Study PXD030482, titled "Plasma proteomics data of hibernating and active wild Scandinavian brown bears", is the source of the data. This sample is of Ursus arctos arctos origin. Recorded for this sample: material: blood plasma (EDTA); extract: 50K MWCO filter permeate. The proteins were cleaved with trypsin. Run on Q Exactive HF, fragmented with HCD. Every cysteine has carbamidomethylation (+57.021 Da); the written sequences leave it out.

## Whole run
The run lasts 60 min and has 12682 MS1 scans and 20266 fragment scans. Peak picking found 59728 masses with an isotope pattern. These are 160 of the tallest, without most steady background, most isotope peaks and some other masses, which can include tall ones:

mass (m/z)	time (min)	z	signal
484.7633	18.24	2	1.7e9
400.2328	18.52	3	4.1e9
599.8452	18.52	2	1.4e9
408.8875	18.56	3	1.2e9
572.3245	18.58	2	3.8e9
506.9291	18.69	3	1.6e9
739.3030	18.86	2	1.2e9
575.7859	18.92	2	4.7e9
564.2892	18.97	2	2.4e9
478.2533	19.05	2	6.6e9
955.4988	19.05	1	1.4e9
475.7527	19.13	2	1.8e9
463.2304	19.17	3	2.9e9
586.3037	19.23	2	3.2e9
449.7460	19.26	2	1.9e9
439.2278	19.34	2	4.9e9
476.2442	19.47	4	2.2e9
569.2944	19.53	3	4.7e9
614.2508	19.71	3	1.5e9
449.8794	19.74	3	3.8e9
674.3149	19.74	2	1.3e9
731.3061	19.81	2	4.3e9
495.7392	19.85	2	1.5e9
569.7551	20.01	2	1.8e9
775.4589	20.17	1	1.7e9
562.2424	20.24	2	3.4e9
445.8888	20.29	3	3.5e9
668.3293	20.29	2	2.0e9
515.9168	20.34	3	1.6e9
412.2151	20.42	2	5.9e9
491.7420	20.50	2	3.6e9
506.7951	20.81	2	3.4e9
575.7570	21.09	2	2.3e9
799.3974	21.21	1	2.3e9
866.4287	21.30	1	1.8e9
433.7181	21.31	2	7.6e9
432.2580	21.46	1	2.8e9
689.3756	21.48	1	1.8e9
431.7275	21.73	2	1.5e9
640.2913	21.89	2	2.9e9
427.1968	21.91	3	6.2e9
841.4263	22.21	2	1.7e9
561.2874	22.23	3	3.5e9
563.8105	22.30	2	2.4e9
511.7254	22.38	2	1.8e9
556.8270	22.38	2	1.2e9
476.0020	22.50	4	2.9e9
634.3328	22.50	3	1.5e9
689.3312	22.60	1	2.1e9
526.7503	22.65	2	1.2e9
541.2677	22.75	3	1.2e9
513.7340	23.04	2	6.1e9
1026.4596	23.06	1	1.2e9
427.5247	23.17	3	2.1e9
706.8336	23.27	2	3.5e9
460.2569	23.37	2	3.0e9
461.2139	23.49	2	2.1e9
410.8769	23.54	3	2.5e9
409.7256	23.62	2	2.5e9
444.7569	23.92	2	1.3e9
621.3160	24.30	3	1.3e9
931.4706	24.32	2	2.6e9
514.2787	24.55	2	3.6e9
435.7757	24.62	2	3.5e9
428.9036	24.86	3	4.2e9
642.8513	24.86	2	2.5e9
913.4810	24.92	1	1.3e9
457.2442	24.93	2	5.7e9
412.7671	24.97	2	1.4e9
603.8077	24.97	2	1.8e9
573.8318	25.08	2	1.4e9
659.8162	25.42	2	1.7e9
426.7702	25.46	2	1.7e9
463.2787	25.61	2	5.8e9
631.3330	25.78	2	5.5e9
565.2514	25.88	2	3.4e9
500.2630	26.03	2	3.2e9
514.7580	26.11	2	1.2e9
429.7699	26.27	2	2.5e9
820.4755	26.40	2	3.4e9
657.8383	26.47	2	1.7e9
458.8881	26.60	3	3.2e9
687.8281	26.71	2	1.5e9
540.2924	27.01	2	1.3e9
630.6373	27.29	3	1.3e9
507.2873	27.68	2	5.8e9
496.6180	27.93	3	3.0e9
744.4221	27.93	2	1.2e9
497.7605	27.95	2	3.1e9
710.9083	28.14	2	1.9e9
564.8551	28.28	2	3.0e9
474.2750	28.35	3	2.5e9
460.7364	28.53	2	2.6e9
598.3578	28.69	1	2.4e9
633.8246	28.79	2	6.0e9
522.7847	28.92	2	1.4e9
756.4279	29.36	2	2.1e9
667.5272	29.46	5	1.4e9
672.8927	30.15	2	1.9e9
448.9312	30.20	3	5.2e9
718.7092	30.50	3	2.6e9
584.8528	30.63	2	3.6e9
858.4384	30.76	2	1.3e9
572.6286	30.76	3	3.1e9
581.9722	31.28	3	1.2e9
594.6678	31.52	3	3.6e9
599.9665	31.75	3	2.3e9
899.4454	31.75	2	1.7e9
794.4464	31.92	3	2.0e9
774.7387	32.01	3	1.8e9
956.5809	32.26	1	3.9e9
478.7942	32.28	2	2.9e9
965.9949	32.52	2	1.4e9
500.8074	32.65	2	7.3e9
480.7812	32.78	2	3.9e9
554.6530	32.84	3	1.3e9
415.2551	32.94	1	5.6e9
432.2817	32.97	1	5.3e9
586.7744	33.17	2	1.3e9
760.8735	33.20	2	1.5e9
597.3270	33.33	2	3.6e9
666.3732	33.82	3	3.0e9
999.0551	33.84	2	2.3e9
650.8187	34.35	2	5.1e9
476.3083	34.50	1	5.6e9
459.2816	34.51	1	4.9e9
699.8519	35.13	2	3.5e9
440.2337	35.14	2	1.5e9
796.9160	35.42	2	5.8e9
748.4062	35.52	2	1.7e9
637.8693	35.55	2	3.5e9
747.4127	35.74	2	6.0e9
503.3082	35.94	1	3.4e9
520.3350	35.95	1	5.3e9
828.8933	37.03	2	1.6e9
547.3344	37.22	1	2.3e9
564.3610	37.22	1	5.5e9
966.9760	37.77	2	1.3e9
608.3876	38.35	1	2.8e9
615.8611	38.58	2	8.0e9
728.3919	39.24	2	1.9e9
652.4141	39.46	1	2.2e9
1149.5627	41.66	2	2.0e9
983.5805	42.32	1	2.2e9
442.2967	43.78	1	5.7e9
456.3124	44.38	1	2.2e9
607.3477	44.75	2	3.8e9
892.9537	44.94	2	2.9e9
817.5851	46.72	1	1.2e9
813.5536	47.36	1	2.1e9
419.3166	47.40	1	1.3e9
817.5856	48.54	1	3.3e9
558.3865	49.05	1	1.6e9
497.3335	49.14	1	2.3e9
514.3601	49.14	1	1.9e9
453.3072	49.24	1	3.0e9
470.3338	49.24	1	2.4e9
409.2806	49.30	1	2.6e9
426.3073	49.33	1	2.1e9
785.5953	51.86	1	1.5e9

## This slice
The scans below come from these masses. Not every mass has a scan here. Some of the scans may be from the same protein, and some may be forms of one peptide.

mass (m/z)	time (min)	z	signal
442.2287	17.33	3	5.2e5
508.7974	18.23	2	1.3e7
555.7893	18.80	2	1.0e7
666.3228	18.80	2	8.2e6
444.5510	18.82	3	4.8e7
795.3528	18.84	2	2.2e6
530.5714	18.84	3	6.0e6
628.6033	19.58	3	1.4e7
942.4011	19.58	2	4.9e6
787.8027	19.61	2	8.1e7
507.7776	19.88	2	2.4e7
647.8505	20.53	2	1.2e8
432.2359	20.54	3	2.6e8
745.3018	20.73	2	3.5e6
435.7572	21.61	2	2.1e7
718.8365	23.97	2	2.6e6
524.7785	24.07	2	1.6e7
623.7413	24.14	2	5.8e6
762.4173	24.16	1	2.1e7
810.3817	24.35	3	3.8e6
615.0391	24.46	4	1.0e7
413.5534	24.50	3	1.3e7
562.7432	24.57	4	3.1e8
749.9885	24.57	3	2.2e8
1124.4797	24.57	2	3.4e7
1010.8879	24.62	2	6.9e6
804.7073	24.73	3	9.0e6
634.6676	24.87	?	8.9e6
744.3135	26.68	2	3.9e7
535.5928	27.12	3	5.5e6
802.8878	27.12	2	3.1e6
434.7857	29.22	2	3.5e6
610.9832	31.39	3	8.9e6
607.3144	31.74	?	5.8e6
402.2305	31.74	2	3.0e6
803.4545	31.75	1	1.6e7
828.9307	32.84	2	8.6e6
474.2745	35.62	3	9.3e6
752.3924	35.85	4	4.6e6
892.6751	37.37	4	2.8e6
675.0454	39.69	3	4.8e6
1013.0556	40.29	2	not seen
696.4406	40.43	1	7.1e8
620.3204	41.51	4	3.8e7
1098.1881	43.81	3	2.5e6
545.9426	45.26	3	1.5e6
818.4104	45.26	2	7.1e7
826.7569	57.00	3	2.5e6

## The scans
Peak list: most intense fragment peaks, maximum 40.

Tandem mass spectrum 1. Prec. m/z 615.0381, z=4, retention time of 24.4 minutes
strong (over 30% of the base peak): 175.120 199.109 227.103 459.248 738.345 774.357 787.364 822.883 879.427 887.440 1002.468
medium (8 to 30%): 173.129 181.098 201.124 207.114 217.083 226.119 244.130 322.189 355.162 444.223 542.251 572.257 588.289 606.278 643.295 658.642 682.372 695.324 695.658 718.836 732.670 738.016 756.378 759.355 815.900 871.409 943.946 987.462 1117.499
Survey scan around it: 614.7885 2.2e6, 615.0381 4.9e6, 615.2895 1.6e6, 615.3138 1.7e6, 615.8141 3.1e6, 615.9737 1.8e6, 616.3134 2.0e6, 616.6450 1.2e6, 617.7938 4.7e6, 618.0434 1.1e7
Ions assigned: y1+ (175.120) | y2+ (322.189) | y7++ (444.223) | y3+ (459.248) | y4+ (588.289) | y6+ (774.357) | y7+ (887.440) | y8+ (1002.468)
Rank 1: EAQQS(+27.99)EIAHRYNDLGEEHFR
Conf.: 0.25
Could also be: (+27.99)-EAQQSEIAHRYNDLGEEHFR (0.10); something else (0.65)

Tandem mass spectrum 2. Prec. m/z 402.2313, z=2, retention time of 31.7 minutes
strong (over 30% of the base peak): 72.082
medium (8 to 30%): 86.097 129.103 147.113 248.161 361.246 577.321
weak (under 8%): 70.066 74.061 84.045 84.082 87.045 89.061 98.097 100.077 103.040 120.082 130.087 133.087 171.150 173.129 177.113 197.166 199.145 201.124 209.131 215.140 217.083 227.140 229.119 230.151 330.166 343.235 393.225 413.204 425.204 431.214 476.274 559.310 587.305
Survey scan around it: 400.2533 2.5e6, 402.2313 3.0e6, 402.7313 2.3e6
Ions assigned: imm. V (72.082) | imm. T (74.061) | imm. K-NH3 (84.082) | imm. L/I (86.097) | a1+ (100.077) | y1-H2O+ (129.103) | y1-NH3+ (130.087) | y1+ (147.113) | int VT-CO (173.129) | a2+ (199.145) | int VT (201.124) | b2-H2O+ (209.131) | int LT (215.140) | int TD (217.083) | b2+ (227.140) | int DL (229.119) | y2-H2O+ (230.151) | y2+ (248.161) | int TDL (330.166) | y3-H2O+ (343.235) | y3+ (361.246) | p-H2O++ (393.225) | b4-H2O+ (425.204) | int TDLT (431.214) | y4+ (476.274) | y5-H2O+ (559.310) | y5+ (577.321)
Rank 1: (+27.99)-VVTDLTK
Conf.: 0.85
Could also be: something else (0.15)

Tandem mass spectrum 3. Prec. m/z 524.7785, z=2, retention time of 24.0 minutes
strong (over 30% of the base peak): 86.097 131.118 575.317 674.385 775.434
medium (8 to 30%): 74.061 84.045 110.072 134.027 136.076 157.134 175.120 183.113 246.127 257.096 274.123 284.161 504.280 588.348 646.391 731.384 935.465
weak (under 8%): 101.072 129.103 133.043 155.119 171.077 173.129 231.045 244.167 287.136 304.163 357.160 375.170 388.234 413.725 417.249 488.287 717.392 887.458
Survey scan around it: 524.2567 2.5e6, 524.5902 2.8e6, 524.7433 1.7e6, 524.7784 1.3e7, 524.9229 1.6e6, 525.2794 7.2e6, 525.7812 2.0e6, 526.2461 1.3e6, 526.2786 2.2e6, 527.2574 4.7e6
Ions assigned: imm. T (74.061) | imm. E-H2O (84.045) | imm. L/I (86.097) | imm. C(cam) (133.043) | a2+ (246.127) | b2+ (274.123) | y2-NH3+ (287.136) | y2+ (304.163) | b3-H2O+ (357.160) | b3+ (375.170) | y3+ (417.249) | y4+ (504.280) | y5+ (575.317) | y6+ (674.385) | y7+ (775.434) | y8+ (935.465)
Rank 1: LCTVASLRE
Conf.: 0.99

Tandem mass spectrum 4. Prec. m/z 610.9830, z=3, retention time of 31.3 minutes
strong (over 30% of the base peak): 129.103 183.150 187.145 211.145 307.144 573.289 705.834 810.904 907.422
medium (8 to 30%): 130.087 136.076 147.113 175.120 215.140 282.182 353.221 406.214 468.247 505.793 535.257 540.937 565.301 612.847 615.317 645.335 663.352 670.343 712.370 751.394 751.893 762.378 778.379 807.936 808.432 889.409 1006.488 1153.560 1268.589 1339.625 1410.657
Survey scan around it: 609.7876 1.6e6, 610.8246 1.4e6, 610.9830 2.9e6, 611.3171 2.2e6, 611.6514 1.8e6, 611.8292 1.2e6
Ions assigned: y1-H2O+ (129.103) | y1-NH3+ (130.087) | y1+ (147.113) | a2+ (183.150) | b2+ (211.145) | int PLA (282.182) | y2+ (307.144) | int PLAA (353.221) | y3+ (406.214) | int PLAAD (468.247) | y4+ (535.257) | y14+++ (540.937) | int PPLAAD (565.301) | y15+++ (573.289) | int PLAADF (615.317) | y5-H2O+ (645.335) | y5+ (663.352) | y12++ (705.834) | y13++ (762.378) | y6+ (778.379) | y14++ (810.904) | y7-H2O+ (889.409) | y7+ (907.422) | y8+ (1006.488) | y9+ (1153.560) | y10+ (1268.589) | y11+ (1339.625) | y12+ (1410.657)
Rank 1: LPPLAADFVEDKEVCK
Conf.: 0.99

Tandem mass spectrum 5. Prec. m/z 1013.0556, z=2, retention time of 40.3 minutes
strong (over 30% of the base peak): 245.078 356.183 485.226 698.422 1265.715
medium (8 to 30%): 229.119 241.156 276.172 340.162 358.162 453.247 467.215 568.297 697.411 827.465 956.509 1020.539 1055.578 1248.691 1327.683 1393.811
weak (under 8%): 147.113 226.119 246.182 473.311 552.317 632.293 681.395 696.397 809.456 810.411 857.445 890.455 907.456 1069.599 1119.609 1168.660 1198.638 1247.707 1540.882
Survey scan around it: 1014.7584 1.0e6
Ions assigned: y1+ (147.113) | int PQ (226.119) | int LD (229.119) | b2+ (241.156) | int DE (245.078) | y2+ (246.182) | int FK (276.172) | int PQN (340.162) | b3+ (356.183) | int LDE (358.162) | int PQNL (453.247) | b4-H2O+ (467.215) | y4+ (473.311) | b4+ (485.226) | int PQNLV (552.317) | int PLVEE (568.297) | b5+ (632.293) | y6-NH3+ (681.395) | y12++ (697.411) | y6+ (698.422) | y7-H2O+ (809.456) | y7+ (827.465) | b7+ (857.445) | y8+ (956.509) | y9+ (1055.578) | b9+ (1069.599) | y10+ (1168.660) | b10+ (1198.638) | y11-H2O+ (1247.707) | y11-NH3+ (1248.691) | y11+ (1265.715) | b11+ (1327.683) | y12+ (1393.811) | y13+ (1540.882)
Rank 1: (+27.99)-VLDEFKPLVEEPQNLVK
Conf.: 0.90

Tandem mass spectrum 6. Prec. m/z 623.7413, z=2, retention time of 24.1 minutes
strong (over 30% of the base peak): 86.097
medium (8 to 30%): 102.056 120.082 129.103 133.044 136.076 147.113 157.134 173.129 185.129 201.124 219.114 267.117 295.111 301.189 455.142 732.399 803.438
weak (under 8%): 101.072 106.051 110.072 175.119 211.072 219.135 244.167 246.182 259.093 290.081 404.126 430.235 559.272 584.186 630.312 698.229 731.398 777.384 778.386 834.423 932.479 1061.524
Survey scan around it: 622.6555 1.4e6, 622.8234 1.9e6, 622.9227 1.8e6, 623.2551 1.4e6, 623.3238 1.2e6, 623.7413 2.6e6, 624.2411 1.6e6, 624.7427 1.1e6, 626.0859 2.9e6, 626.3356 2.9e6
Ions assigned: imm. L/I (86.097) | imm. Q (101.072) | imm. E (102.056) | y1+ (106.051) | imm. C(cam) (133.044) | imm. Y (136.076) | y2-H2O+ (201.124) | y2+ (219.135) | a2+ (267.117) | int CE (290.081) | b2+ (295.111) | int CEN (404.126) | b3+ (455.142) | b4+ (584.186) | b5+ (698.229)
Rank 1: YMCENQDSIS
Conf.: 0.99

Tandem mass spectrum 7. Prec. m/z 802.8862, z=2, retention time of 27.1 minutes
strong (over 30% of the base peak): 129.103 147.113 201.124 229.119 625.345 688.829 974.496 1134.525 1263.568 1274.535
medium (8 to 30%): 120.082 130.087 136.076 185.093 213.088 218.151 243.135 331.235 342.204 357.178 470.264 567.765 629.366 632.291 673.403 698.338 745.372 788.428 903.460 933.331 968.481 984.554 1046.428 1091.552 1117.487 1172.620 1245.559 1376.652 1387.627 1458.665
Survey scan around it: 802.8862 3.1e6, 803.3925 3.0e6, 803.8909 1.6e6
Ions assigned: y1-H2O+ (129.103) | y1-NH3+ (130.087) | y1+ (147.113) | a2+ (201.124) | y2+ (218.151) | b2+ (229.119) | int LE (243.135) | y3+ (331.235) | b3+ (342.204) | y10++ (567.765) | y11++ (632.291) | y6+ (673.403) | y12++ (688.829) | y13++ (745.372) | y7+ (788.428) | y8+ (903.460) | y9+ (974.496) | y10+ (1134.525) | y11-H2O+ (1245.559) | y11+ (1263.568) | b11+ (1274.535) | y12+ (1376.652) | b12+ (1387.627) | b13+ (1458.665)
Rank 1: DLLECADDRADLAK
Conf.: 0.99

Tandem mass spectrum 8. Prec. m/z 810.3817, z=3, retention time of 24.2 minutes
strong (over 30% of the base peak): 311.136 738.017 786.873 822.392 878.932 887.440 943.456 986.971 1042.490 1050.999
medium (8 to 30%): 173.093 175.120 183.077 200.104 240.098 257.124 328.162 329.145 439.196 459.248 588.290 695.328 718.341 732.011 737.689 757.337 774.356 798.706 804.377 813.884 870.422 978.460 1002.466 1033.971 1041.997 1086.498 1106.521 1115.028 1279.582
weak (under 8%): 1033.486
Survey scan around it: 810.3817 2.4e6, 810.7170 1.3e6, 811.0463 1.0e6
Ions assigned: a2+ (173.093) | y1+ (175.120) | b2-H2O+ (183.077) | int AQ (200.104) | int QQ (257.124) | b3-H2O+ (311.136) | int AQQ (328.162) | b3+ (329.145) | b4-H2O+ (439.196) | y3+ (459.248) | y4+ (588.290) | y11++ (718.341) | y6+ (774.356) | y12++ (786.873) | p-H2O+++ (804.377) | y13-NH3++ (813.884) | y13++ (822.392) | y7-NH3+ (870.422) | y14++ (878.932) | y7+ (887.440) | y15++ (943.456) | y16-NH3++ (978.460) | y16++ (986.971) | y8+ (1002.466) | y17-H2O++ (1041.997) | y17-NH3++ (1042.490) | y17++ (1050.999) | y18-NH3++ (1106.521) | y18++ (1115.028) | y10+ (1279.582)
Rank 1: EAQQSEIAHRYNDLGEEHFR
Conf.: 0.99

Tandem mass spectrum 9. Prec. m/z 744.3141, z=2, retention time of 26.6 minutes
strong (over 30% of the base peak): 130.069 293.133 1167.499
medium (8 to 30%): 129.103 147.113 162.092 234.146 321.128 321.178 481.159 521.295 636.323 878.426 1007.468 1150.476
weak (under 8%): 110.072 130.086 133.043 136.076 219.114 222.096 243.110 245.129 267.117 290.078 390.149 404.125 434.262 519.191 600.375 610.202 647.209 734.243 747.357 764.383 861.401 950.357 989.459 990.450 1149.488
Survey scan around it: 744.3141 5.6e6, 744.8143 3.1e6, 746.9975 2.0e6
Ions assigned: y1-H2O+ (129.103) | y1-NH3+ (130.086) | imm. C(cam) (133.043) | imm. Y (136.076) | y1+ (147.113) | a1+ (162.092) | y2+ (234.146) | int NQ (243.110) | a2+ (293.133) | b2+ (321.128) | y3+ (321.178) | int CEN (404.125) | y4+ (434.262) | b3+ (481.159) | y5+ (521.295) | b4+ (610.202) | y6+ (636.323) | y7-NH3+ (747.357) | y7+ (764.383) | y8-NH3+ (861.401) | y8+ (878.426) | y9-H2O+ (989.459) | y9-NH3+ (990.450) | y9+ (1007.468) | y10-H2O+ (1149.488) | y10-NH3+ (1150.476) | y10+ (1167.499)
Rank 1: (+26.02)-YMCENQDSISSK
Conf.: 0.70
Could also be: something else (0.30)

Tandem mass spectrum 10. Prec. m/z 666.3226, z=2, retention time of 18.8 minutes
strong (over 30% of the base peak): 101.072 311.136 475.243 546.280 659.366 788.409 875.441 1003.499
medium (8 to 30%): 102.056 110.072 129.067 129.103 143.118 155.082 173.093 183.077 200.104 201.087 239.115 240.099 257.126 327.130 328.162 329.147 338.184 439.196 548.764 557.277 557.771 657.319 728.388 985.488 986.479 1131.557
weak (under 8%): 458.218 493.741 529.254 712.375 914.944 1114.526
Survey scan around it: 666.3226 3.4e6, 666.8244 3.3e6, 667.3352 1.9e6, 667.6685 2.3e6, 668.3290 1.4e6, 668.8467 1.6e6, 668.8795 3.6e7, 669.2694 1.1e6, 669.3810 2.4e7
Ions assigned: imm. Q (101.072) | a1+ (102.056) | imm. H (110.072) | a2+ (173.093) | b2-H2O+ (183.077) | int AQ (200.104) | b2+ (201.087) | int QQ (257.126) | b3-H2O+ (311.136) | int AQQ (328.162) | b3+ (329.147) | y2+ (338.184) | b4-H2O+ (439.196) | y3-NH3+ (458.218) | y3+ (475.243) | y8-NH3++ (493.741) | y4-NH3+ (529.254) | y4+ (546.280) | y9-H2O++ (557.277) | y9-NH3++ (557.771) | p-H2O++ (657.319) | y5+ (659.366) | y6+ (788.409) | y7+ (875.441) | y8-H2O+ (985.488) | y8-NH3+ (986.479) | y8+ (1003.499) | y9-NH3+ (1114.526) | y9+ (1131.557)
Rank 1: EAQQSEIAHRY
Conf.: 0.99

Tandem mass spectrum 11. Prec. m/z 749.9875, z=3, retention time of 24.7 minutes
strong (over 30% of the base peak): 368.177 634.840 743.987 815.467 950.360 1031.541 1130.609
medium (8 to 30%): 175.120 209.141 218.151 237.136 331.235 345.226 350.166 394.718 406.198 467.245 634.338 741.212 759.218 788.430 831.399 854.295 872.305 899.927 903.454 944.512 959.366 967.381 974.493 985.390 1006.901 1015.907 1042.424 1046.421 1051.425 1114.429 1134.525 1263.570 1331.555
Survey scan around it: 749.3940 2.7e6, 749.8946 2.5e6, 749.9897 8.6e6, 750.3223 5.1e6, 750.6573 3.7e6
Relative to scan 7, the neutral mass is about 643.18 Da heavier. The peaks in common include that scan's y2+, y3+, y7+, y8+, y9+, y10+ and y11+. Shifted by that mass: scan 7's b2+ to 872.305 (b7+ here), b3+ to 985.390 (b8+ here).
Ions assigned: y2+ (218.151) | y3+ (331.235) | y7++ (394.718) | b6-H2O+ (741.212) | p-H2O+++ (743.987) | b6+ (759.218) | y7+ (788.430) | y15++ (831.399) | b7-H2O+ (854.295) | b7+ (872.305) | y16++ (899.927) | y8+ (903.454) | b16-H2O++ (950.360) | b16++ (959.366) | b8-H2O+ (967.381) | y9+ (974.493) | b8+ (985.390) | b17-H2O++ (1006.901) | b17++ (1015.907) | b18-H2O++ (1042.424) | b18++ (1051.425) | b9+ (1114.429) | y10+ (1134.525) | y11+ (1263.570)
Rank 1: ECCHGDLLECADDRADLAK
Conf.: 0.99

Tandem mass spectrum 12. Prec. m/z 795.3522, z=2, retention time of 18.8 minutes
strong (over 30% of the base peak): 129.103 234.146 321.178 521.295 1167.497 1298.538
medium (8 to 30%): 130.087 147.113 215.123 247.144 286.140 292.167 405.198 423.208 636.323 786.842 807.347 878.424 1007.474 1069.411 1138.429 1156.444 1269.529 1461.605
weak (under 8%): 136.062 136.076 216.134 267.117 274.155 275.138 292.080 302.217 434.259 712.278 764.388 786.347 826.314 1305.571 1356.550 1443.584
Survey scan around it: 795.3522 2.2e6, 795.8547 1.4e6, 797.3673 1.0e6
Ions assigned: y1-H2O+ (129.103) | y1-NH3+ (130.087) | imm. Y (136.076) | y1+ (147.113) | y2-H2O+ (216.134) | y2+ (234.146) | b2-H2O+ (274.155) | b2-NH3+ (275.138) | int MC (292.080) | b2+ (292.167) | y3+ (321.178) | b3-H2O+ (405.198) | b3+ (423.208) | y4+ (434.259) | y5+ (521.295) | y6+ (636.323) | b5+ (712.278) | y7+ (764.388) | p-H2O++ (786.347) | p-NH3++ (786.842) | y8+ (878.424) | y9+ (1007.474) | b8+ (1069.411) | b9-H2O+ (1138.429) | b9+ (1156.444) | y10+ (1167.497) | b10+ (1269.529) | y11+ (1298.538) | b11+ (1356.550) | b12+ (1443.584) | y12+ (1461.605)
Rank 1: KYMCENQDSISSK
Conf.: 0.99

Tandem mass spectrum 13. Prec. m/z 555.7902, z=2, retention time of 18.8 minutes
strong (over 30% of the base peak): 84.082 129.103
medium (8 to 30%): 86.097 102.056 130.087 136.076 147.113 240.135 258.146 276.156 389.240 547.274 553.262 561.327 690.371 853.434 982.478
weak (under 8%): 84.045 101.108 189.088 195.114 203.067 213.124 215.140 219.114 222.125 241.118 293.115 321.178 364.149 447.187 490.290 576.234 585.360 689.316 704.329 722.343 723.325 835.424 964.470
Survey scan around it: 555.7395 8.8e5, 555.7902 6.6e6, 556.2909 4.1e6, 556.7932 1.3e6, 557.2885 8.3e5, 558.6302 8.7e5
Ions assigned: imm. E-H2O (84.045) | imm. K-NH3 (84.082) | imm. L/I (86.097) | a1+ (101.108) | imm. E (102.056) | y1-H2O+ (129.103) | y1-NH3+ (130.087) | imm. Y (136.076) | y1+ (147.113) | int TL (215.140) | b2-H2O+ (240.135) | b2-NH3+ (241.118) | b2+ (258.146) | y2+ (276.156) | int EY (293.115) | y3+ (389.240) | y4+ (490.290) | p-NH3++ (547.274) | y5+ (561.327) | y6+ (690.371) | b6-H2O+ (704.329) | b6+ (722.343) | b7+ (835.424) | y7+ (853.434) | b8+ (964.470) | y8+ (982.478)
Rank 1: KEYEATLEK
Conf.: 0.99

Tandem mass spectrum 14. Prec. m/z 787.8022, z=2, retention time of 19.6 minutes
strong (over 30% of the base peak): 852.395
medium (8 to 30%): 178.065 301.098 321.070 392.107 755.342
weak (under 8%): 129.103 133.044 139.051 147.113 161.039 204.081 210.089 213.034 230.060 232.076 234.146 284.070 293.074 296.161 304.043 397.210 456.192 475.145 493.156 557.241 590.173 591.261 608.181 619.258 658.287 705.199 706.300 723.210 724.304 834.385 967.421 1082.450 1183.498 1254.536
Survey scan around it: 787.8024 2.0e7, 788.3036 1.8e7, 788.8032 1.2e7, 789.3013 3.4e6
Ions assigned: y1-H2O+ (129.103) | a1+ (133.044) | y1+ (147.113) | int CA-CO (204.081) | int CA (232.076) | y2+ (234.146) | a2+ (293.074) | int PPT (296.161) | b2+ (321.070) | b3+ (392.107) | y3+ (397.210) | int PPTC (456.192) | b4-H2O+ (475.145) | b4+ (493.156) | y4+ (557.241) | b5-H2O+ (590.173) | b5+ (608.181) | y11-NH3++ (619.258) | y5+ (658.287) | b6-H2O+ (705.199) | b6+ (723.210) | y6+ (755.342) | y7-H2O+ (834.385) | y7+ (852.395) | y8+ (967.421) | y9+ (1082.450) | y10+ (1183.498) | y11+ (1254.536)
Rank 1: CCATDDPPTCYSK
Conf.: 0.99

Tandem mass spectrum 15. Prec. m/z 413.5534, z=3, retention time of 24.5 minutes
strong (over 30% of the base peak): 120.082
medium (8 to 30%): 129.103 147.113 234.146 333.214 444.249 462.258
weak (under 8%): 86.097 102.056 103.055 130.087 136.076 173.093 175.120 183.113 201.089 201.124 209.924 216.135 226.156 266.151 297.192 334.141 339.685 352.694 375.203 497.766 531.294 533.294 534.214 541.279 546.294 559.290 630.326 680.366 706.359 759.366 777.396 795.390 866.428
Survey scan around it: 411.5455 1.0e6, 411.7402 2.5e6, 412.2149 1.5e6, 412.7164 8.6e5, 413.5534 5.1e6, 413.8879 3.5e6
Ions assigned: imm. E (102.056) | imm. F (120.082) | y1-H2O+ (129.103) | y1-NH3+ (130.087) | y1+ (147.113) | int AE-CO (173.093) | int AE (201.089) | y2-H2O+ (216.135) | int PK (226.156) | y2+ (234.146) | int PKA (297.192) | y3+ (333.214) | int ADF (334.141) | y4-H2O+ (444.249) | y4+ (462.258) | y9++ (497.766) | a5+ (531.294) | y5+ (533.294) | b5-H2O+ (541.279) | y10++ (546.294) | b5+ (559.290) | int PKADFA (630.326) | y6+ (680.366) | b6+ (706.359) | b7+ (777.396) | y7+ (795.390) | y8+ (866.428)
Rank 1: FPKADFAEVSK
Conf.: 0.99

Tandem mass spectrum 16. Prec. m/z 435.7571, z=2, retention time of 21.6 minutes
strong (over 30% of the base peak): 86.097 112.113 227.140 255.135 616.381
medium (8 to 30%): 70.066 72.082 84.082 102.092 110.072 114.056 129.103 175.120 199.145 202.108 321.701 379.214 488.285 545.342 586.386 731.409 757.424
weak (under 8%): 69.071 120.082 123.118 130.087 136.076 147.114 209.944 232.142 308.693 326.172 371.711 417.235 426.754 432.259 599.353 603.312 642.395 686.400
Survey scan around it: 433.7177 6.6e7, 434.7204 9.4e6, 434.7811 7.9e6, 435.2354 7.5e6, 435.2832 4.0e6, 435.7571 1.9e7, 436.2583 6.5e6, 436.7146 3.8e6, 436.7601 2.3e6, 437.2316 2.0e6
Ions assigned: imm. K-NH3 (84.082) | imm. L/I (86.097) | a1+ (112.113) | y1-H2O+ (129.103) | y1-NH3+ (130.087) | y1+ (147.114) | a2+ (227.140) | b2+ (255.135) | y5++ (308.693) | b3+ (326.172) | p-H2O++ (426.754) | y3+ (432.259) | y4+ (545.342) | y5-NH3+ (599.353) | y5+ (616.381) | y6+ (731.409)
Rank 1: (+26.02)-IDALREK
Conf.: 0.40
Could also be: something else (0.60)

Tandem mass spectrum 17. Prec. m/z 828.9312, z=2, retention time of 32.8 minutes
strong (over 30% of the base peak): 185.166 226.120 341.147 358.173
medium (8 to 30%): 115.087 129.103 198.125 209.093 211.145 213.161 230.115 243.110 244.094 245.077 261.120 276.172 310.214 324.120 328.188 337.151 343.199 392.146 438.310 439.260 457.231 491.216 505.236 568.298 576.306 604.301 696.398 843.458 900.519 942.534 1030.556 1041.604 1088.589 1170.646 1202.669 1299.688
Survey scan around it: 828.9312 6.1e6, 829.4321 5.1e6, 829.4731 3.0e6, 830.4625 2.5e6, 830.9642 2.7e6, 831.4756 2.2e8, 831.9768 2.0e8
Ions assigned: a2+ (185.166) | int PQ-CO (198.125) | int PL (211.145) | b2+ (213.161) | int PQ (226.120) | y2-H2O+ (243.110) | y2-NH3+ (244.094) | int DE (245.077) | y2+ (261.120) | int FK (276.172) | int PLV (310.214) | b3+ (328.188) | y3-NH3+ (341.147) | y3+ (358.173) | int DEF (392.146) | int KPLV (438.310) | int PLVE (439.260) | b4+ (457.231) | int PLVEE (568.298) | a5+ (576.306) | b5+ (604.301) | b8+ (942.534) | b9+ (1041.604) | b10+ (1170.646) | b11+ (1299.688)
Rank 1: VLDEFKPLVEEPQN
Conf.: 0.99

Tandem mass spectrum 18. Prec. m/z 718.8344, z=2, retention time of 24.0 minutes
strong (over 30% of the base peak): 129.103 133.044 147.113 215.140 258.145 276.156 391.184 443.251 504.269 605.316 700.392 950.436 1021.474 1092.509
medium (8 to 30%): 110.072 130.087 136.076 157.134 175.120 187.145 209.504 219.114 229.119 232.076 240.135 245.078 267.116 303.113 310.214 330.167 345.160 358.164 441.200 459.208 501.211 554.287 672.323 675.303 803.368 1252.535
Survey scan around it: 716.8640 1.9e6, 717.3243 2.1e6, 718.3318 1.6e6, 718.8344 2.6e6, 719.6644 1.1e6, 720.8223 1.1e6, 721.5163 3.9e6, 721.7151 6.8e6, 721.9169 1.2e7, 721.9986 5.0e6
Ions assigned: imm. C(cam) (133.044) | a2+ (157.134) | y1+ (175.120) | int CAA (303.113) | b3+ (345.160) | y5+ (675.303) | y6+ (803.368) | y7+ (950.436) | y8+ (1021.474) | y9+ (1092.509) | y10+ (1252.535)
Rank 1: ALCAAFQENEQR
Conf.: 0.99

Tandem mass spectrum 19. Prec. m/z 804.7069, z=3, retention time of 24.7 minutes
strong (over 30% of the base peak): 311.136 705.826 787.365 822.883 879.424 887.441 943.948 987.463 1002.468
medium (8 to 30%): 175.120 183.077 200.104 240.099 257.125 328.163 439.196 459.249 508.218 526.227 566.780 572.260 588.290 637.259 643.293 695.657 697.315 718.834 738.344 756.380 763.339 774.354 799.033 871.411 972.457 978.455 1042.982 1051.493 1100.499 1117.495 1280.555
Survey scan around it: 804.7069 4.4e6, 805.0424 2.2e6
Ions assigned: y1+ (175.120) | b2-H2O+ (183.077) | int AQ (200.104) | int QQ (257.125) | b3-H2O+ (311.136) | int AQQ (328.163) | b4-H2O+ (439.196) | y3+ (459.249) | b5-H2O+ (526.227) | b10-H2O++ (566.780) | y4+ (588.290) | b12-NH3++ (697.315) | b12++ (705.826) | b13++ (763.339) | y6+ (774.354) | p-NH3+++ (799.033) | y7+ (887.441) | y16++ (978.455) | y8+ (1002.468)
Rank 1: EAQQSEIAHRYN(-17.03)DLGEEHFR
Conf.: 0.35
Could also be: something else (0.65)

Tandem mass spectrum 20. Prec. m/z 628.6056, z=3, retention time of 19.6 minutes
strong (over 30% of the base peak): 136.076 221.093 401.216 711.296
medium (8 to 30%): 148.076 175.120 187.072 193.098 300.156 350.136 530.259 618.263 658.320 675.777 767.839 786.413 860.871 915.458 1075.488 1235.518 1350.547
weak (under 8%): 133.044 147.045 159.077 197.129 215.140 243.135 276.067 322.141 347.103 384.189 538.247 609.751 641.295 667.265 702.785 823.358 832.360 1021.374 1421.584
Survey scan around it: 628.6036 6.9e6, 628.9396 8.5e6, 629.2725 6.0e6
Ions assigned: imm. C(cam) (133.044) | imm. Y (136.076) | int GE-CO (159.077) | y1+ (175.120) | int GE (187.072) | a2+ (193.098) | int EL-CO (215.140) | b2+ (221.093) | int EL (243.135) | int DC (276.067) | int GEL (300.156) | a3+ (322.141) | int ADC (347.103) | b3+ (350.136) | y3-NH3+ (384.189) | y3+ (401.216) | y4+ (530.259) | y8++ (538.247) | y9-NH3++ (609.751) | y9++ (618.263) | y5-NH3+ (641.295) | y5+ (658.320) | y10-NH3++ (667.265) | y10++ (675.777) | y11-NH3++ (702.785) | y11++ (711.296) | y12++ (767.839) | y6+ (786.413) | y13-H2O++ (823.358) | y13++ (832.360) | y14++ (860.871) | y7+ (915.458) | y8+ (1075.488) | y9+ (1235.518) | y10+ (1350.547) | y11+ (1421.584)
Rank 1: YGELADCCEKQEPER
Conf.: 0.99

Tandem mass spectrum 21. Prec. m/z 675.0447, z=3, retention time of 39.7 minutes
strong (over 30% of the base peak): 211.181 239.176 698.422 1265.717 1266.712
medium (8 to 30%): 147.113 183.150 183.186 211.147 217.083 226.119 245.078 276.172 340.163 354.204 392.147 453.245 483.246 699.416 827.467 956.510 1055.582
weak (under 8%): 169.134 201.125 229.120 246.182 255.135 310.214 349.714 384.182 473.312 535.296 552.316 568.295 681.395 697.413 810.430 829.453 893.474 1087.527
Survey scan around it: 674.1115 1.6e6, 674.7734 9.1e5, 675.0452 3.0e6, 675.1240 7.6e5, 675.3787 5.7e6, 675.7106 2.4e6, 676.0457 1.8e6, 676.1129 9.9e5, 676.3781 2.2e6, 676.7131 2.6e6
Compared with scan 5, the neutral mass is about 1.98 Da lighter. Recurring here: that scan's y2+, y4+, y6+, y7+, y8+, y9+, y11+ and y12++. Shifted by that mass: scan 5's b2+ to 239.176, b3+ to 354.204, b4+ to 483.246.
Ions assigned: y1+ (147.113) | int PL-CO (183.150) | int LD-CO (201.125) | int PL (211.147) | a2+ (211.181) | int DE-CO (217.083) | int PQ (226.119) | int LD (229.120) | b2+ (239.176) | int DE (245.078) | y2+ (246.182) | int FK (276.172) | int PLV (310.214) | int PQN (340.163) | y6++ (349.714) | b3+ (354.204) | int DEF (392.147) | int PQNL (453.245) | y4+ (473.312) | b4+ (483.246) | int PQNLV (552.316) | y6-NH3+ (681.395) | y12++ (697.413) | y6+ (698.422) | y7-NH3+ (810.430) | y7+ (827.467) | y8+ (956.510) | y9+ (1055.582) | y11+ (1265.717) | y11+ iso1 (1266.712)
Rank 1: (+26.02)-VLDEFKPLVEEPQNLVK
Conf.: 0.90

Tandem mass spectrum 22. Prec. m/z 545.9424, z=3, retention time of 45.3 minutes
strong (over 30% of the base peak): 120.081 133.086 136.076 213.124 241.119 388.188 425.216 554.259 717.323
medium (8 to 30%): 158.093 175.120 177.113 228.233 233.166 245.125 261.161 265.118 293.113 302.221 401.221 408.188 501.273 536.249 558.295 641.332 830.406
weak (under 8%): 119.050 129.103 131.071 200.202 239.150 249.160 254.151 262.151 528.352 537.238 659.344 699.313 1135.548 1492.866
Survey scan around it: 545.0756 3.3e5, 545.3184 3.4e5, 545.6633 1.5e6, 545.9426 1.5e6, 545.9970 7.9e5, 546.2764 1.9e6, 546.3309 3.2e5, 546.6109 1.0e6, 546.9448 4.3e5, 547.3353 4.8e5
Ions assigned: imm. F (120.081) | imm. Y (136.076) | y1-NH3+ (158.093) | y1+ (175.120) | a2+ (213.124) | int FL-CO (233.166) | b2+ (241.119) | y2-NH3+ (245.125) | int FL (261.161) | y2+ (262.151) | int YE-CO (265.118) | int YE (293.113) | b3+ (388.188) | y3-NH3+ (408.188) | y3+ (425.216) | b4+ (501.273) | y4-H2O+ (536.249) | y4-NH3+ (537.238) | y4+ (554.259) | b5+ (558.295) | b6-H2O+ (641.332) | b6+ (659.344) | y5-H2O+ (699.313) | y5+ (717.323) | y6+ (830.406) | y9+ (1135.548)
Rank 1: (+26.02)-DVFLGTFLYEYSR
Conf.: 0.90

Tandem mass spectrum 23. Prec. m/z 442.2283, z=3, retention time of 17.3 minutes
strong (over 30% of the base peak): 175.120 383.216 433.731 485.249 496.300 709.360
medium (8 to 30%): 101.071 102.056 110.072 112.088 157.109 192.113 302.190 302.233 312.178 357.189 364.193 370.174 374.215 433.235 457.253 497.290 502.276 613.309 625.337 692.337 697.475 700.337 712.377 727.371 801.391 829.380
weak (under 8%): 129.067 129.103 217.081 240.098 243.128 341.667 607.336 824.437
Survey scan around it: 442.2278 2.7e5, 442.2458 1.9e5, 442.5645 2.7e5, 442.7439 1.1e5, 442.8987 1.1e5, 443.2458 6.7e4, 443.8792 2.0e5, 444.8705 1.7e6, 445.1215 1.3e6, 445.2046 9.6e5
Ions assigned: imm. Q (101.071) | imm. E (102.056) | imm. H (110.072) | imm. R-NH3 (112.088) | y1-H2O+ (157.109) | y1+ (175.120) | y3++ (192.113) | int SE (217.081) | b4++ (243.128) | y2+ (312.178) | b6-H2O++ (341.667) | b3+ (357.189) | y3+ (383.216) | a4+ (457.253) | b4+ (485.249) | y4+ (496.300) | y5-H2O+ (607.336) | b5+ (613.309) | y5+ (625.337) | b6+ (700.337) | y6+ (712.377) | a7+ (801.391) | b7+ (829.380)
Rank 1: REAQQSEIAHR
Conf.: 0.99

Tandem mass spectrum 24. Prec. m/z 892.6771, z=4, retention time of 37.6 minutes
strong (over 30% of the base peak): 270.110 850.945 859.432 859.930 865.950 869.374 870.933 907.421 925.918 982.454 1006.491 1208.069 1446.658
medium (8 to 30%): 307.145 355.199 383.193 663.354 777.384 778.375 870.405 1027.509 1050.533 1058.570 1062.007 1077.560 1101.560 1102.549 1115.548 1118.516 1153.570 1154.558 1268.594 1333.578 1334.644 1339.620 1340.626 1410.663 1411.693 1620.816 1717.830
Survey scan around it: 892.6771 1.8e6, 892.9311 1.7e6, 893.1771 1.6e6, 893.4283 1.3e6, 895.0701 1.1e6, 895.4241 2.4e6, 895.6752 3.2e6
Ions assigned: y2+ (307.145) | y5+ (663.354) | y6+ (778.375) | y15++ (859.432) | y15++ iso1 (859.930) | b15++ (869.374) | y7+ (907.421) | b16++ (925.918) | y8+ (1006.491) | y9+ (1153.570) | b22++ (1208.069) | y10+ (1268.594) | b11+ (1333.578) | y11+ (1339.620) | y11+ iso1 (1340.626) | y12+ (1410.663) | b12+ (1446.658) | y14+ (1620.816) | y15+ (1717.830)
Rank 1: SQCLSEVERDELPGDLPPLAADFVEDKEVCK, carrying a sodium ion in place of a proton (+21.982 Da) at an undetermined site
Conf.: 0.40
Could also be: something else (0.60)

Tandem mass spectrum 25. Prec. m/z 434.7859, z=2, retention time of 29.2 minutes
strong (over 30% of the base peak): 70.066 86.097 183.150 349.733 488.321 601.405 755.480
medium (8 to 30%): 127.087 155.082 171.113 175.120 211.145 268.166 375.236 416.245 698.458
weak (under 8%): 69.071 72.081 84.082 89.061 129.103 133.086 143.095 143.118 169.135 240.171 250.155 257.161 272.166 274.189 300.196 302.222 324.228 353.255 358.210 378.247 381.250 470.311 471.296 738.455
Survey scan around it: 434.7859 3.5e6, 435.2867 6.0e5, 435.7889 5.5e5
Ions assigned: imm. P (70.066) | imm. V (72.081) | imm. L/I (86.097) | int GP-CO (127.087) | a2+ (143.118) | int GP (155.082) | b2+ (171.113) | y1+ (175.120) | int PL-CO (183.150) | int PL (211.145) | a3+ (240.171) | b3-H2O+ (250.155) | y2-NH3+ (257.161) | b3+ (268.166) | y2+ (274.189) | int PLL (324.228) | y6++ (349.733) | a4+ (353.255) | y3-NH3+ (358.210) | y3+ (375.236) | y7++ (378.247) | b4+ (381.250) | y4-H2O+ (470.311) | y4-NH3+ (471.296) | y4+ (488.321) | y5+ (601.405) | y6+ (698.458) | y7-NH3+ (738.455) | y7+ (755.480)
Rank 1: IGPLLTVR
Conf.: 0.99

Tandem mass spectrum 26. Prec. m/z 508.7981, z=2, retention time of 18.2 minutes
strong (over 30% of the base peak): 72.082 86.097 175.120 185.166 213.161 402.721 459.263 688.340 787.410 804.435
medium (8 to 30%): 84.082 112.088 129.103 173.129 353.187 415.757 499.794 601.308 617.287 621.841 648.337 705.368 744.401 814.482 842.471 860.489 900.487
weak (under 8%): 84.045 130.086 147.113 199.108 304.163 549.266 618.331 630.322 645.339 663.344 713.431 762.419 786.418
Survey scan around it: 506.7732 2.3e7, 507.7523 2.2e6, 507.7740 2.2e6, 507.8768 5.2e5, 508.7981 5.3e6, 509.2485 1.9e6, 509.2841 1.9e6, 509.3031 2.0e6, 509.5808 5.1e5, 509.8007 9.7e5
Ions assigned: imm. V (72.082) | imm. E-H2O (84.045) | imm. L/I (86.097) | imm. R-NH3 (112.088) | y1+ (175.120) | a2+ (185.166) | b2+ (213.161) | y2+ (304.163) | y6++ (353.187) | y7++ (402.721) | y8++ (459.263) | p-H2O++ (499.794) | y5-NH3+ (601.308) | y5+ (618.331) | y6-NH3+ (688.340) | y6+ (705.368) | b7+ (713.431) | y7-H2O+ (786.418) | y7-NH3+ (787.410) | y7+ (804.435) | a8+ (814.482) | b8+ (842.471) | y8-NH3+ (900.487)
Rank 1: VLVSSARER
Conf.: 0.99

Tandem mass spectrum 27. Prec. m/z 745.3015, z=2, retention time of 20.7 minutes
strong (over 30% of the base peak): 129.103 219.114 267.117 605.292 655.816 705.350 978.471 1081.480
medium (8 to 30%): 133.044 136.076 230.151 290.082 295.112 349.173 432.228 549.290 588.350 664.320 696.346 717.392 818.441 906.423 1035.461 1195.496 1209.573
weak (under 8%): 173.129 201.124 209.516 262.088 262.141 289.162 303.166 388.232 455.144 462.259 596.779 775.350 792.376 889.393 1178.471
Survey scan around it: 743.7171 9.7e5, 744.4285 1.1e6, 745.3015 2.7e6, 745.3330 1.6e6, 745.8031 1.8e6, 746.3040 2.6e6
Against scan 6, this peptide measures about 243.12 Da heavier. The peaks in common include that scan's b2+ and b3+. Moved by the same mass: scan 6's y1+ to 349.173 (y3+ here), y2+ to 462.259 (y4+ here).
Ions assigned: y1-H2O+ (129.103) | imm. C(cam) (133.044) | imm. Y (136.076) | y2+ (262.141) | a2+ (267.117) | b2+ (295.112) | y3+ (349.173) | b3+ (455.144) | y4+ (462.259) | y5+ (549.290) | y6+ (664.320) | y7-NH3+ (775.350) | y7+ (792.376) | y8-NH3+ (889.393) | y8+ (906.423) | y9+ (1035.461) | y10-NH3+ (1178.471) | y10+ (1195.496)
Rank 1: YMCENQDSISS(+27.99)K
Conf.: 0.85
Could also be: something else (0.15)

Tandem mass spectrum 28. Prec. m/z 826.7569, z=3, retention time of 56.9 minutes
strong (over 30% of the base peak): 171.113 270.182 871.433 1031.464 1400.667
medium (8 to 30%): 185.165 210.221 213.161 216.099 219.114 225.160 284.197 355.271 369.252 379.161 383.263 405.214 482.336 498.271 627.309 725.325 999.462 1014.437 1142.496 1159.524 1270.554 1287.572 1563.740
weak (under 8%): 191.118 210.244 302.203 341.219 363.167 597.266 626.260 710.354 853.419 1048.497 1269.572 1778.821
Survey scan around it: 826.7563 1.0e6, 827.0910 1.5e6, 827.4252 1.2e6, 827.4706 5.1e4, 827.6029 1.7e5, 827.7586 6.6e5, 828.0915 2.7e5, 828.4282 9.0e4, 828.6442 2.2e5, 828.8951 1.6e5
Ions assigned: b2+ (171.113) | int LV-CO (185.165) | int AF-CO (191.118) | int LV (213.161) | int SQ (216.099) | int AF (219.114) | b3+ (270.182) | int LVA (284.197) | a4+ (355.271) | int FSQ (363.167) | int SQY (379.161) | b4+ (383.263) | int QYL (405.214) | b5+ (482.336) | y4+ (498.271) | int PFEDH (626.260) | y5+ (627.309) | int PFEDHV (725.325) | y7-H2O+ (853.419) | y7+ (871.433) | y8-NH3+ (1014.437) | y8+ (1031.464) | y17++ (1048.497) | y9-NH3+ (1142.496) | y9+ (1159.524) | y10-H2O+ (1269.572) | y10-NH3+ (1270.554) | y10+ (1287.572) | y11+ (1400.667) | y12+ (1563.740) | y14+ (1778.821)
Rank 1: GLVLVAFSQYLQQCPFEDHVK
Conf.: 0.99

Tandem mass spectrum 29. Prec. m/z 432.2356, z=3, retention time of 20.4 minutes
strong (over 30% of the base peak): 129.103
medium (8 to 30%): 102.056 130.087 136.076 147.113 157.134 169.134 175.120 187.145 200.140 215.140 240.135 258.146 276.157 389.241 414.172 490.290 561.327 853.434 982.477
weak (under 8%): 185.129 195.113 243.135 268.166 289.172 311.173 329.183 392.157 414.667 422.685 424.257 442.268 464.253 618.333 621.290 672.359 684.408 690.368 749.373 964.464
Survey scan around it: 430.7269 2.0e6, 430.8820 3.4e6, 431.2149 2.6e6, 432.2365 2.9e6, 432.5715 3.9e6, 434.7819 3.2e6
Compared with scan 13, the neutral mass is about 184.12 Da heavier. Recurring here: that scan's y1+, y2+, y3+, y4+, y5+, y6+, y7+ and y8+. Shifted by that mass: that scan's b2+ to 442.268 (b4+ here).
Ions assigned: imm. E (102.056) | y1-H2O+ (129.103) | y1-NH3+ (130.087) | imm. Y (136.076) | y1+ (147.113) | a2+ (157.134) | b2+ (185.129) | int TL-CO (187.145) | int AK (200.140) | int TL (215.140) | int LE (243.135) | y2-H2O+ (258.146) | y2+ (276.157) | int AKE-H2O (311.173) | int AKE (329.183) | y3+ (389.241) | b4-H2O+ (424.257) | b4+ (442.268) | y4+ (490.290) | y5+ (561.327) | y6-H2O+ (672.359) | y6+ (690.368) | y7+ (853.434) | y8-H2O+ (964.464) | y8+ (982.477)
Rank 1: LAKEYEATLEK
Conf.: 0.99

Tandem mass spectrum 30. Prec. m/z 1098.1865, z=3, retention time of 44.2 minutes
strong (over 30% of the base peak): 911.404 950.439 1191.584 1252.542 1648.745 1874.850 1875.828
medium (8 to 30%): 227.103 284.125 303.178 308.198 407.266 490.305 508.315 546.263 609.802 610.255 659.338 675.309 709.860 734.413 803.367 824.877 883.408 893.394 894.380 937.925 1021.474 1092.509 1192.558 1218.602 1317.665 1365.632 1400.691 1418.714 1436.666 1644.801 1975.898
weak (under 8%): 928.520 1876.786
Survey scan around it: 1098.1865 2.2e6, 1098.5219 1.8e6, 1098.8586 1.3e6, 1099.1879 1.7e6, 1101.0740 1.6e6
Compared with scan 18, the neutral mass is about 1855.88 Da heavier. The peaks in common include that scan's y5+, y6+, y7+, y8+, y9+ and y10+.
Ions assigned: int PE (227.103) | int PDA (284.125) | y2+ (303.178) | int PPL (308.198) | int PPLV (407.266) | int PPLVT (508.315) | y4+ (546.263) | b11++ (609.802) | b5+ (610.255) | b12++ (659.338) | y5+ (675.309) | b13++ (709.860) | y6+ (803.367) | y14++ (824.877) | a8+ (883.408) | b8-H2O+ (893.394) | b8-NH3+ (894.380) | b8+ (911.404) | y16++ (937.925) | y7+ (950.439) | y8+ (1021.474) | y9+ (1092.509) | y21++ (1191.584) | b11+ (1218.602) | y10+ (1252.542) | b12+ (1317.665) | y11+ (1365.632) | b13-H2O+ (1400.691) | b13+ (1418.714) | y12+ (1436.666) | b15+ (1644.801) | y14+ (1648.745) | y16+ (1874.850) | y17+ (1975.898)
Rank 1: HKDDNPGFPPLVTPEPDALCAAFQENEQR
Conf.: 0.99

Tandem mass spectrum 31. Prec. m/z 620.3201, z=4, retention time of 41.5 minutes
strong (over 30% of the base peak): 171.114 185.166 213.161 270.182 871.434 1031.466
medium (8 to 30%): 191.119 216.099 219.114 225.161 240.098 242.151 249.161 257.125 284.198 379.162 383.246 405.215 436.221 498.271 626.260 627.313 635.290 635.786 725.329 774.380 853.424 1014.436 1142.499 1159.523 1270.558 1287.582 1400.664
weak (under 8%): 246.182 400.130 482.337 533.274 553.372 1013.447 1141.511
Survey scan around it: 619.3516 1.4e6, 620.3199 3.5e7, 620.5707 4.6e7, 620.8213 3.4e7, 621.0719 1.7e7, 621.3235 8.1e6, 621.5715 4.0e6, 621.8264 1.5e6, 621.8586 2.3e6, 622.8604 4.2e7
Same neutral mass as scan 28, at another charge, but 15 min earlier. The peaks in common include that scan's b5+, y4+, y5+, y7+, y8+, y9+, y10+ and y11+.
Ions assigned: b2+ (171.114) | int LV-CO (185.166) | int AF-CO (191.119) | int LV (213.161) | int SQ (216.099) | int AF (219.114) | int LQ (242.151) | y2+ (246.182) | int QQ (257.125) | b3+ (270.182) | int LVA (284.198) | int SQY (379.162) | y3+ (383.246) | int QYL (405.215) | y7++ (436.221) | b5+ (482.337) | y4+ (498.271) | int QYLQ (533.274) | b6+ (553.372) | int PFEDH (626.260) | y5+ (627.313) | y10-H2O++ (635.290) | y10-NH3++ (635.786) | int PFEDHV (725.329) | y6+ (774.380) | y7-H2O+ (853.424) | y7+ (871.434) | y8-H2O+ (1013.447) | y8-NH3+ (1014.436) | y8+ (1031.466) | y9-H2O+ (1141.511) | y9-NH3+ (1142.499) | y9+ (1159.523) | y10-NH3+ (1270.558) | y10+ (1287.582) | y11+ (1400.664)
Rank 1: GLVLVAFSQYLQQCPFEDHVK
Conf.: 0.99

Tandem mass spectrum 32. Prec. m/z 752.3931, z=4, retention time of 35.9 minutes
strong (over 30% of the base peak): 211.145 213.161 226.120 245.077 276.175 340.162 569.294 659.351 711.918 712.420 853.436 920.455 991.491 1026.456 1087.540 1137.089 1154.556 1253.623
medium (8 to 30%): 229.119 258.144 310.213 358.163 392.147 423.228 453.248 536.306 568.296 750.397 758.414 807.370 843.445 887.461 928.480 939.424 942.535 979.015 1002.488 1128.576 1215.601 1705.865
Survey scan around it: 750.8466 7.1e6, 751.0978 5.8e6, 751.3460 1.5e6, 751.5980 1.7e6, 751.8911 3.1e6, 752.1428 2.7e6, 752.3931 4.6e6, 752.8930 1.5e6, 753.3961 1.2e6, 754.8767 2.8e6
Ions assigned: int PL (211.145) | b2+ (213.161) | int PQ (226.120) | int LD (229.119) | int DE (245.077) | y2-H2O+ (258.144) | int PLV (310.213) | int PQN (340.162) | int LDE (358.163) | int DEF (392.147) | y3+ (423.228) | int PQNL (453.248) | y4+ (536.306) | int PLVEE (568.296) | y14+++ (569.294) | y6-H2O+ (807.370) | y14++ (853.436) | y7+ (939.424) | b8+ (942.535) | y8+ (1026.456) | y19-NH3++ (1128.576) | y19++ (1137.089) | y9+ (1154.556) | y10+ (1253.623) | y14+ (1705.865)
Rank 1: VLDEFKPLVEEPQNLVKSNCELFEK as its M+2 isotope
Conf.: 0.90

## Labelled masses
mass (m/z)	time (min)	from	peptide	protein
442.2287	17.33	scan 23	REAQQSEIAHR	ALB
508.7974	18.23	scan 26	VLVSSARER	ALB
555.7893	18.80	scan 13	KEYEATLEK	ALB
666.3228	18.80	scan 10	EAQQSEIAHRY	ALB
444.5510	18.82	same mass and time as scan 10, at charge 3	EAQQSEIAHRY	ALB
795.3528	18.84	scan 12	KYMCENQDSISSK	ALB
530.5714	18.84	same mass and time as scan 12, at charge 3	KYMCENQDSISSK	ALB
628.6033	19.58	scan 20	YGELADCCEKQEPER	ALB
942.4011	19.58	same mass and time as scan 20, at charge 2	YGELADCCEKQEPER	ALB
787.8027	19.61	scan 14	CCATDDPPTCYSK	ALB
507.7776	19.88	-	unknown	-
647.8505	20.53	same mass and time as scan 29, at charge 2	LAKEYEATLEK	ALB
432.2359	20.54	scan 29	LAKEYEATLEK	ALB
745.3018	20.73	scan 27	YMCENQDSISS(+27.99)K	ALB
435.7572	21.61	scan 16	(+26.02)-IDALREK (only a guess)	ALB, if the peptide is right
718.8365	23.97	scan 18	ALCAAFQENEQR	ALB
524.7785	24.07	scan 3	LCTVASLRE	ALB
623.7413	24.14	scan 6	YMCENQDSIS	ALB
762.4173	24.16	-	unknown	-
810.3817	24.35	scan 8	EAQQSEIAHRYNDLGEEHFR	ALB
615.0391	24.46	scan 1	EAQQS(+27.99)EIAHRYNDLGEEHFR (only a guess)	ALB, if the peptide is right
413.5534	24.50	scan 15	FPKADFAEVSK	ALB
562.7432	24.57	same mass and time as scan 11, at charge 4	ECCHGDLLECADDRADLAK	ALB
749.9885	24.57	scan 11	ECCHGDLLECADDRADLAK	ALB
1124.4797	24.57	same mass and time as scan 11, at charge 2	ECCHGDLLECADDRADLAK	ALB
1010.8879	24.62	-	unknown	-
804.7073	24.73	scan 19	EAQQSEIAHRYN(-17.03)DLGEEHFR (only a guess)	ALB, if the peptide is right
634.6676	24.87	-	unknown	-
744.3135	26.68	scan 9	(+26.02)-YMCENQDSISSK (uncertain)	ALB, if the peptide is right
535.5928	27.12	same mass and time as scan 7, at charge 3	DLLECADDRADLAK	ALB
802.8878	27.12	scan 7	DLLECADDRADLAK	ALB
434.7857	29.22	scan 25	IGPLLTVR	SERPINA3
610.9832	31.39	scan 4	LPPLAADFVEDKEVCK	ALB
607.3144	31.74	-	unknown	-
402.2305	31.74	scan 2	(+27.99)-VVTDLTK	ALB
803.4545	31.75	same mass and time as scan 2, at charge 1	(+27.99)-VVTDLTK	ALB
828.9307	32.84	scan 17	VLDEFKPLVEEPQN	ALB
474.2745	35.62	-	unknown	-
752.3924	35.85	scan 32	VLDEFKPLVEEPQNLVKSNCELFEK as its M+2 isotope	ALB
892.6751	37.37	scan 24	SQCLSEVERDELPGDLPPLAADFVEDKEVCK, carrying a sodium ion in place of a proton (+21.982 Da) at an undetermined site (only a guess)	ALB, if the peptide is right
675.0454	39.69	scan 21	(+26.02)-VLDEFKPLVEEPQNLVK	ALB
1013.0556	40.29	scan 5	(+27.99)-VLDEFKPLVEEPQNLVK	ALB
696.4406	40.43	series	probably a PEG-type polymer or detergent, in a series with steps of C2H4O	-
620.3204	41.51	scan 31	GLVLVAFSQYLQQCPFEDHVK	ALB
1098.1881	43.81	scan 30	HKDDNPGFPPLVTPEPDALCAAFQENEQR	ALB
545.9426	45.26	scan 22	(+26.02)-DVFLGTFLYEYSR	ALB
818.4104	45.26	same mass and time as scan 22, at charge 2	(+26.02)-DVFLGTFLYEYSR	ALB
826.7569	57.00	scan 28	GLVLVAFSQYLQQCPFEDHVK	ALB

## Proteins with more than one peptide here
- Scans 2, 3, 4, 5, 6, 7, 8, 10, 11, 12, 13, 14, 15, 17, 18, 20, 21, 22, 23, 26, 27, 28, 29, 30, 31 and 32: 24 peptides of Albumin (ALB, A0A384C9B0, Ursus maritimus). These scans cover residues 24-65, 98-106, 108-122, 129-157, 213-221, 247-264, 268-298, 326-341, 348-360 and 373-421 of its 608 residues. Scans 1, 9, 16, 19 and 24 may belong here too.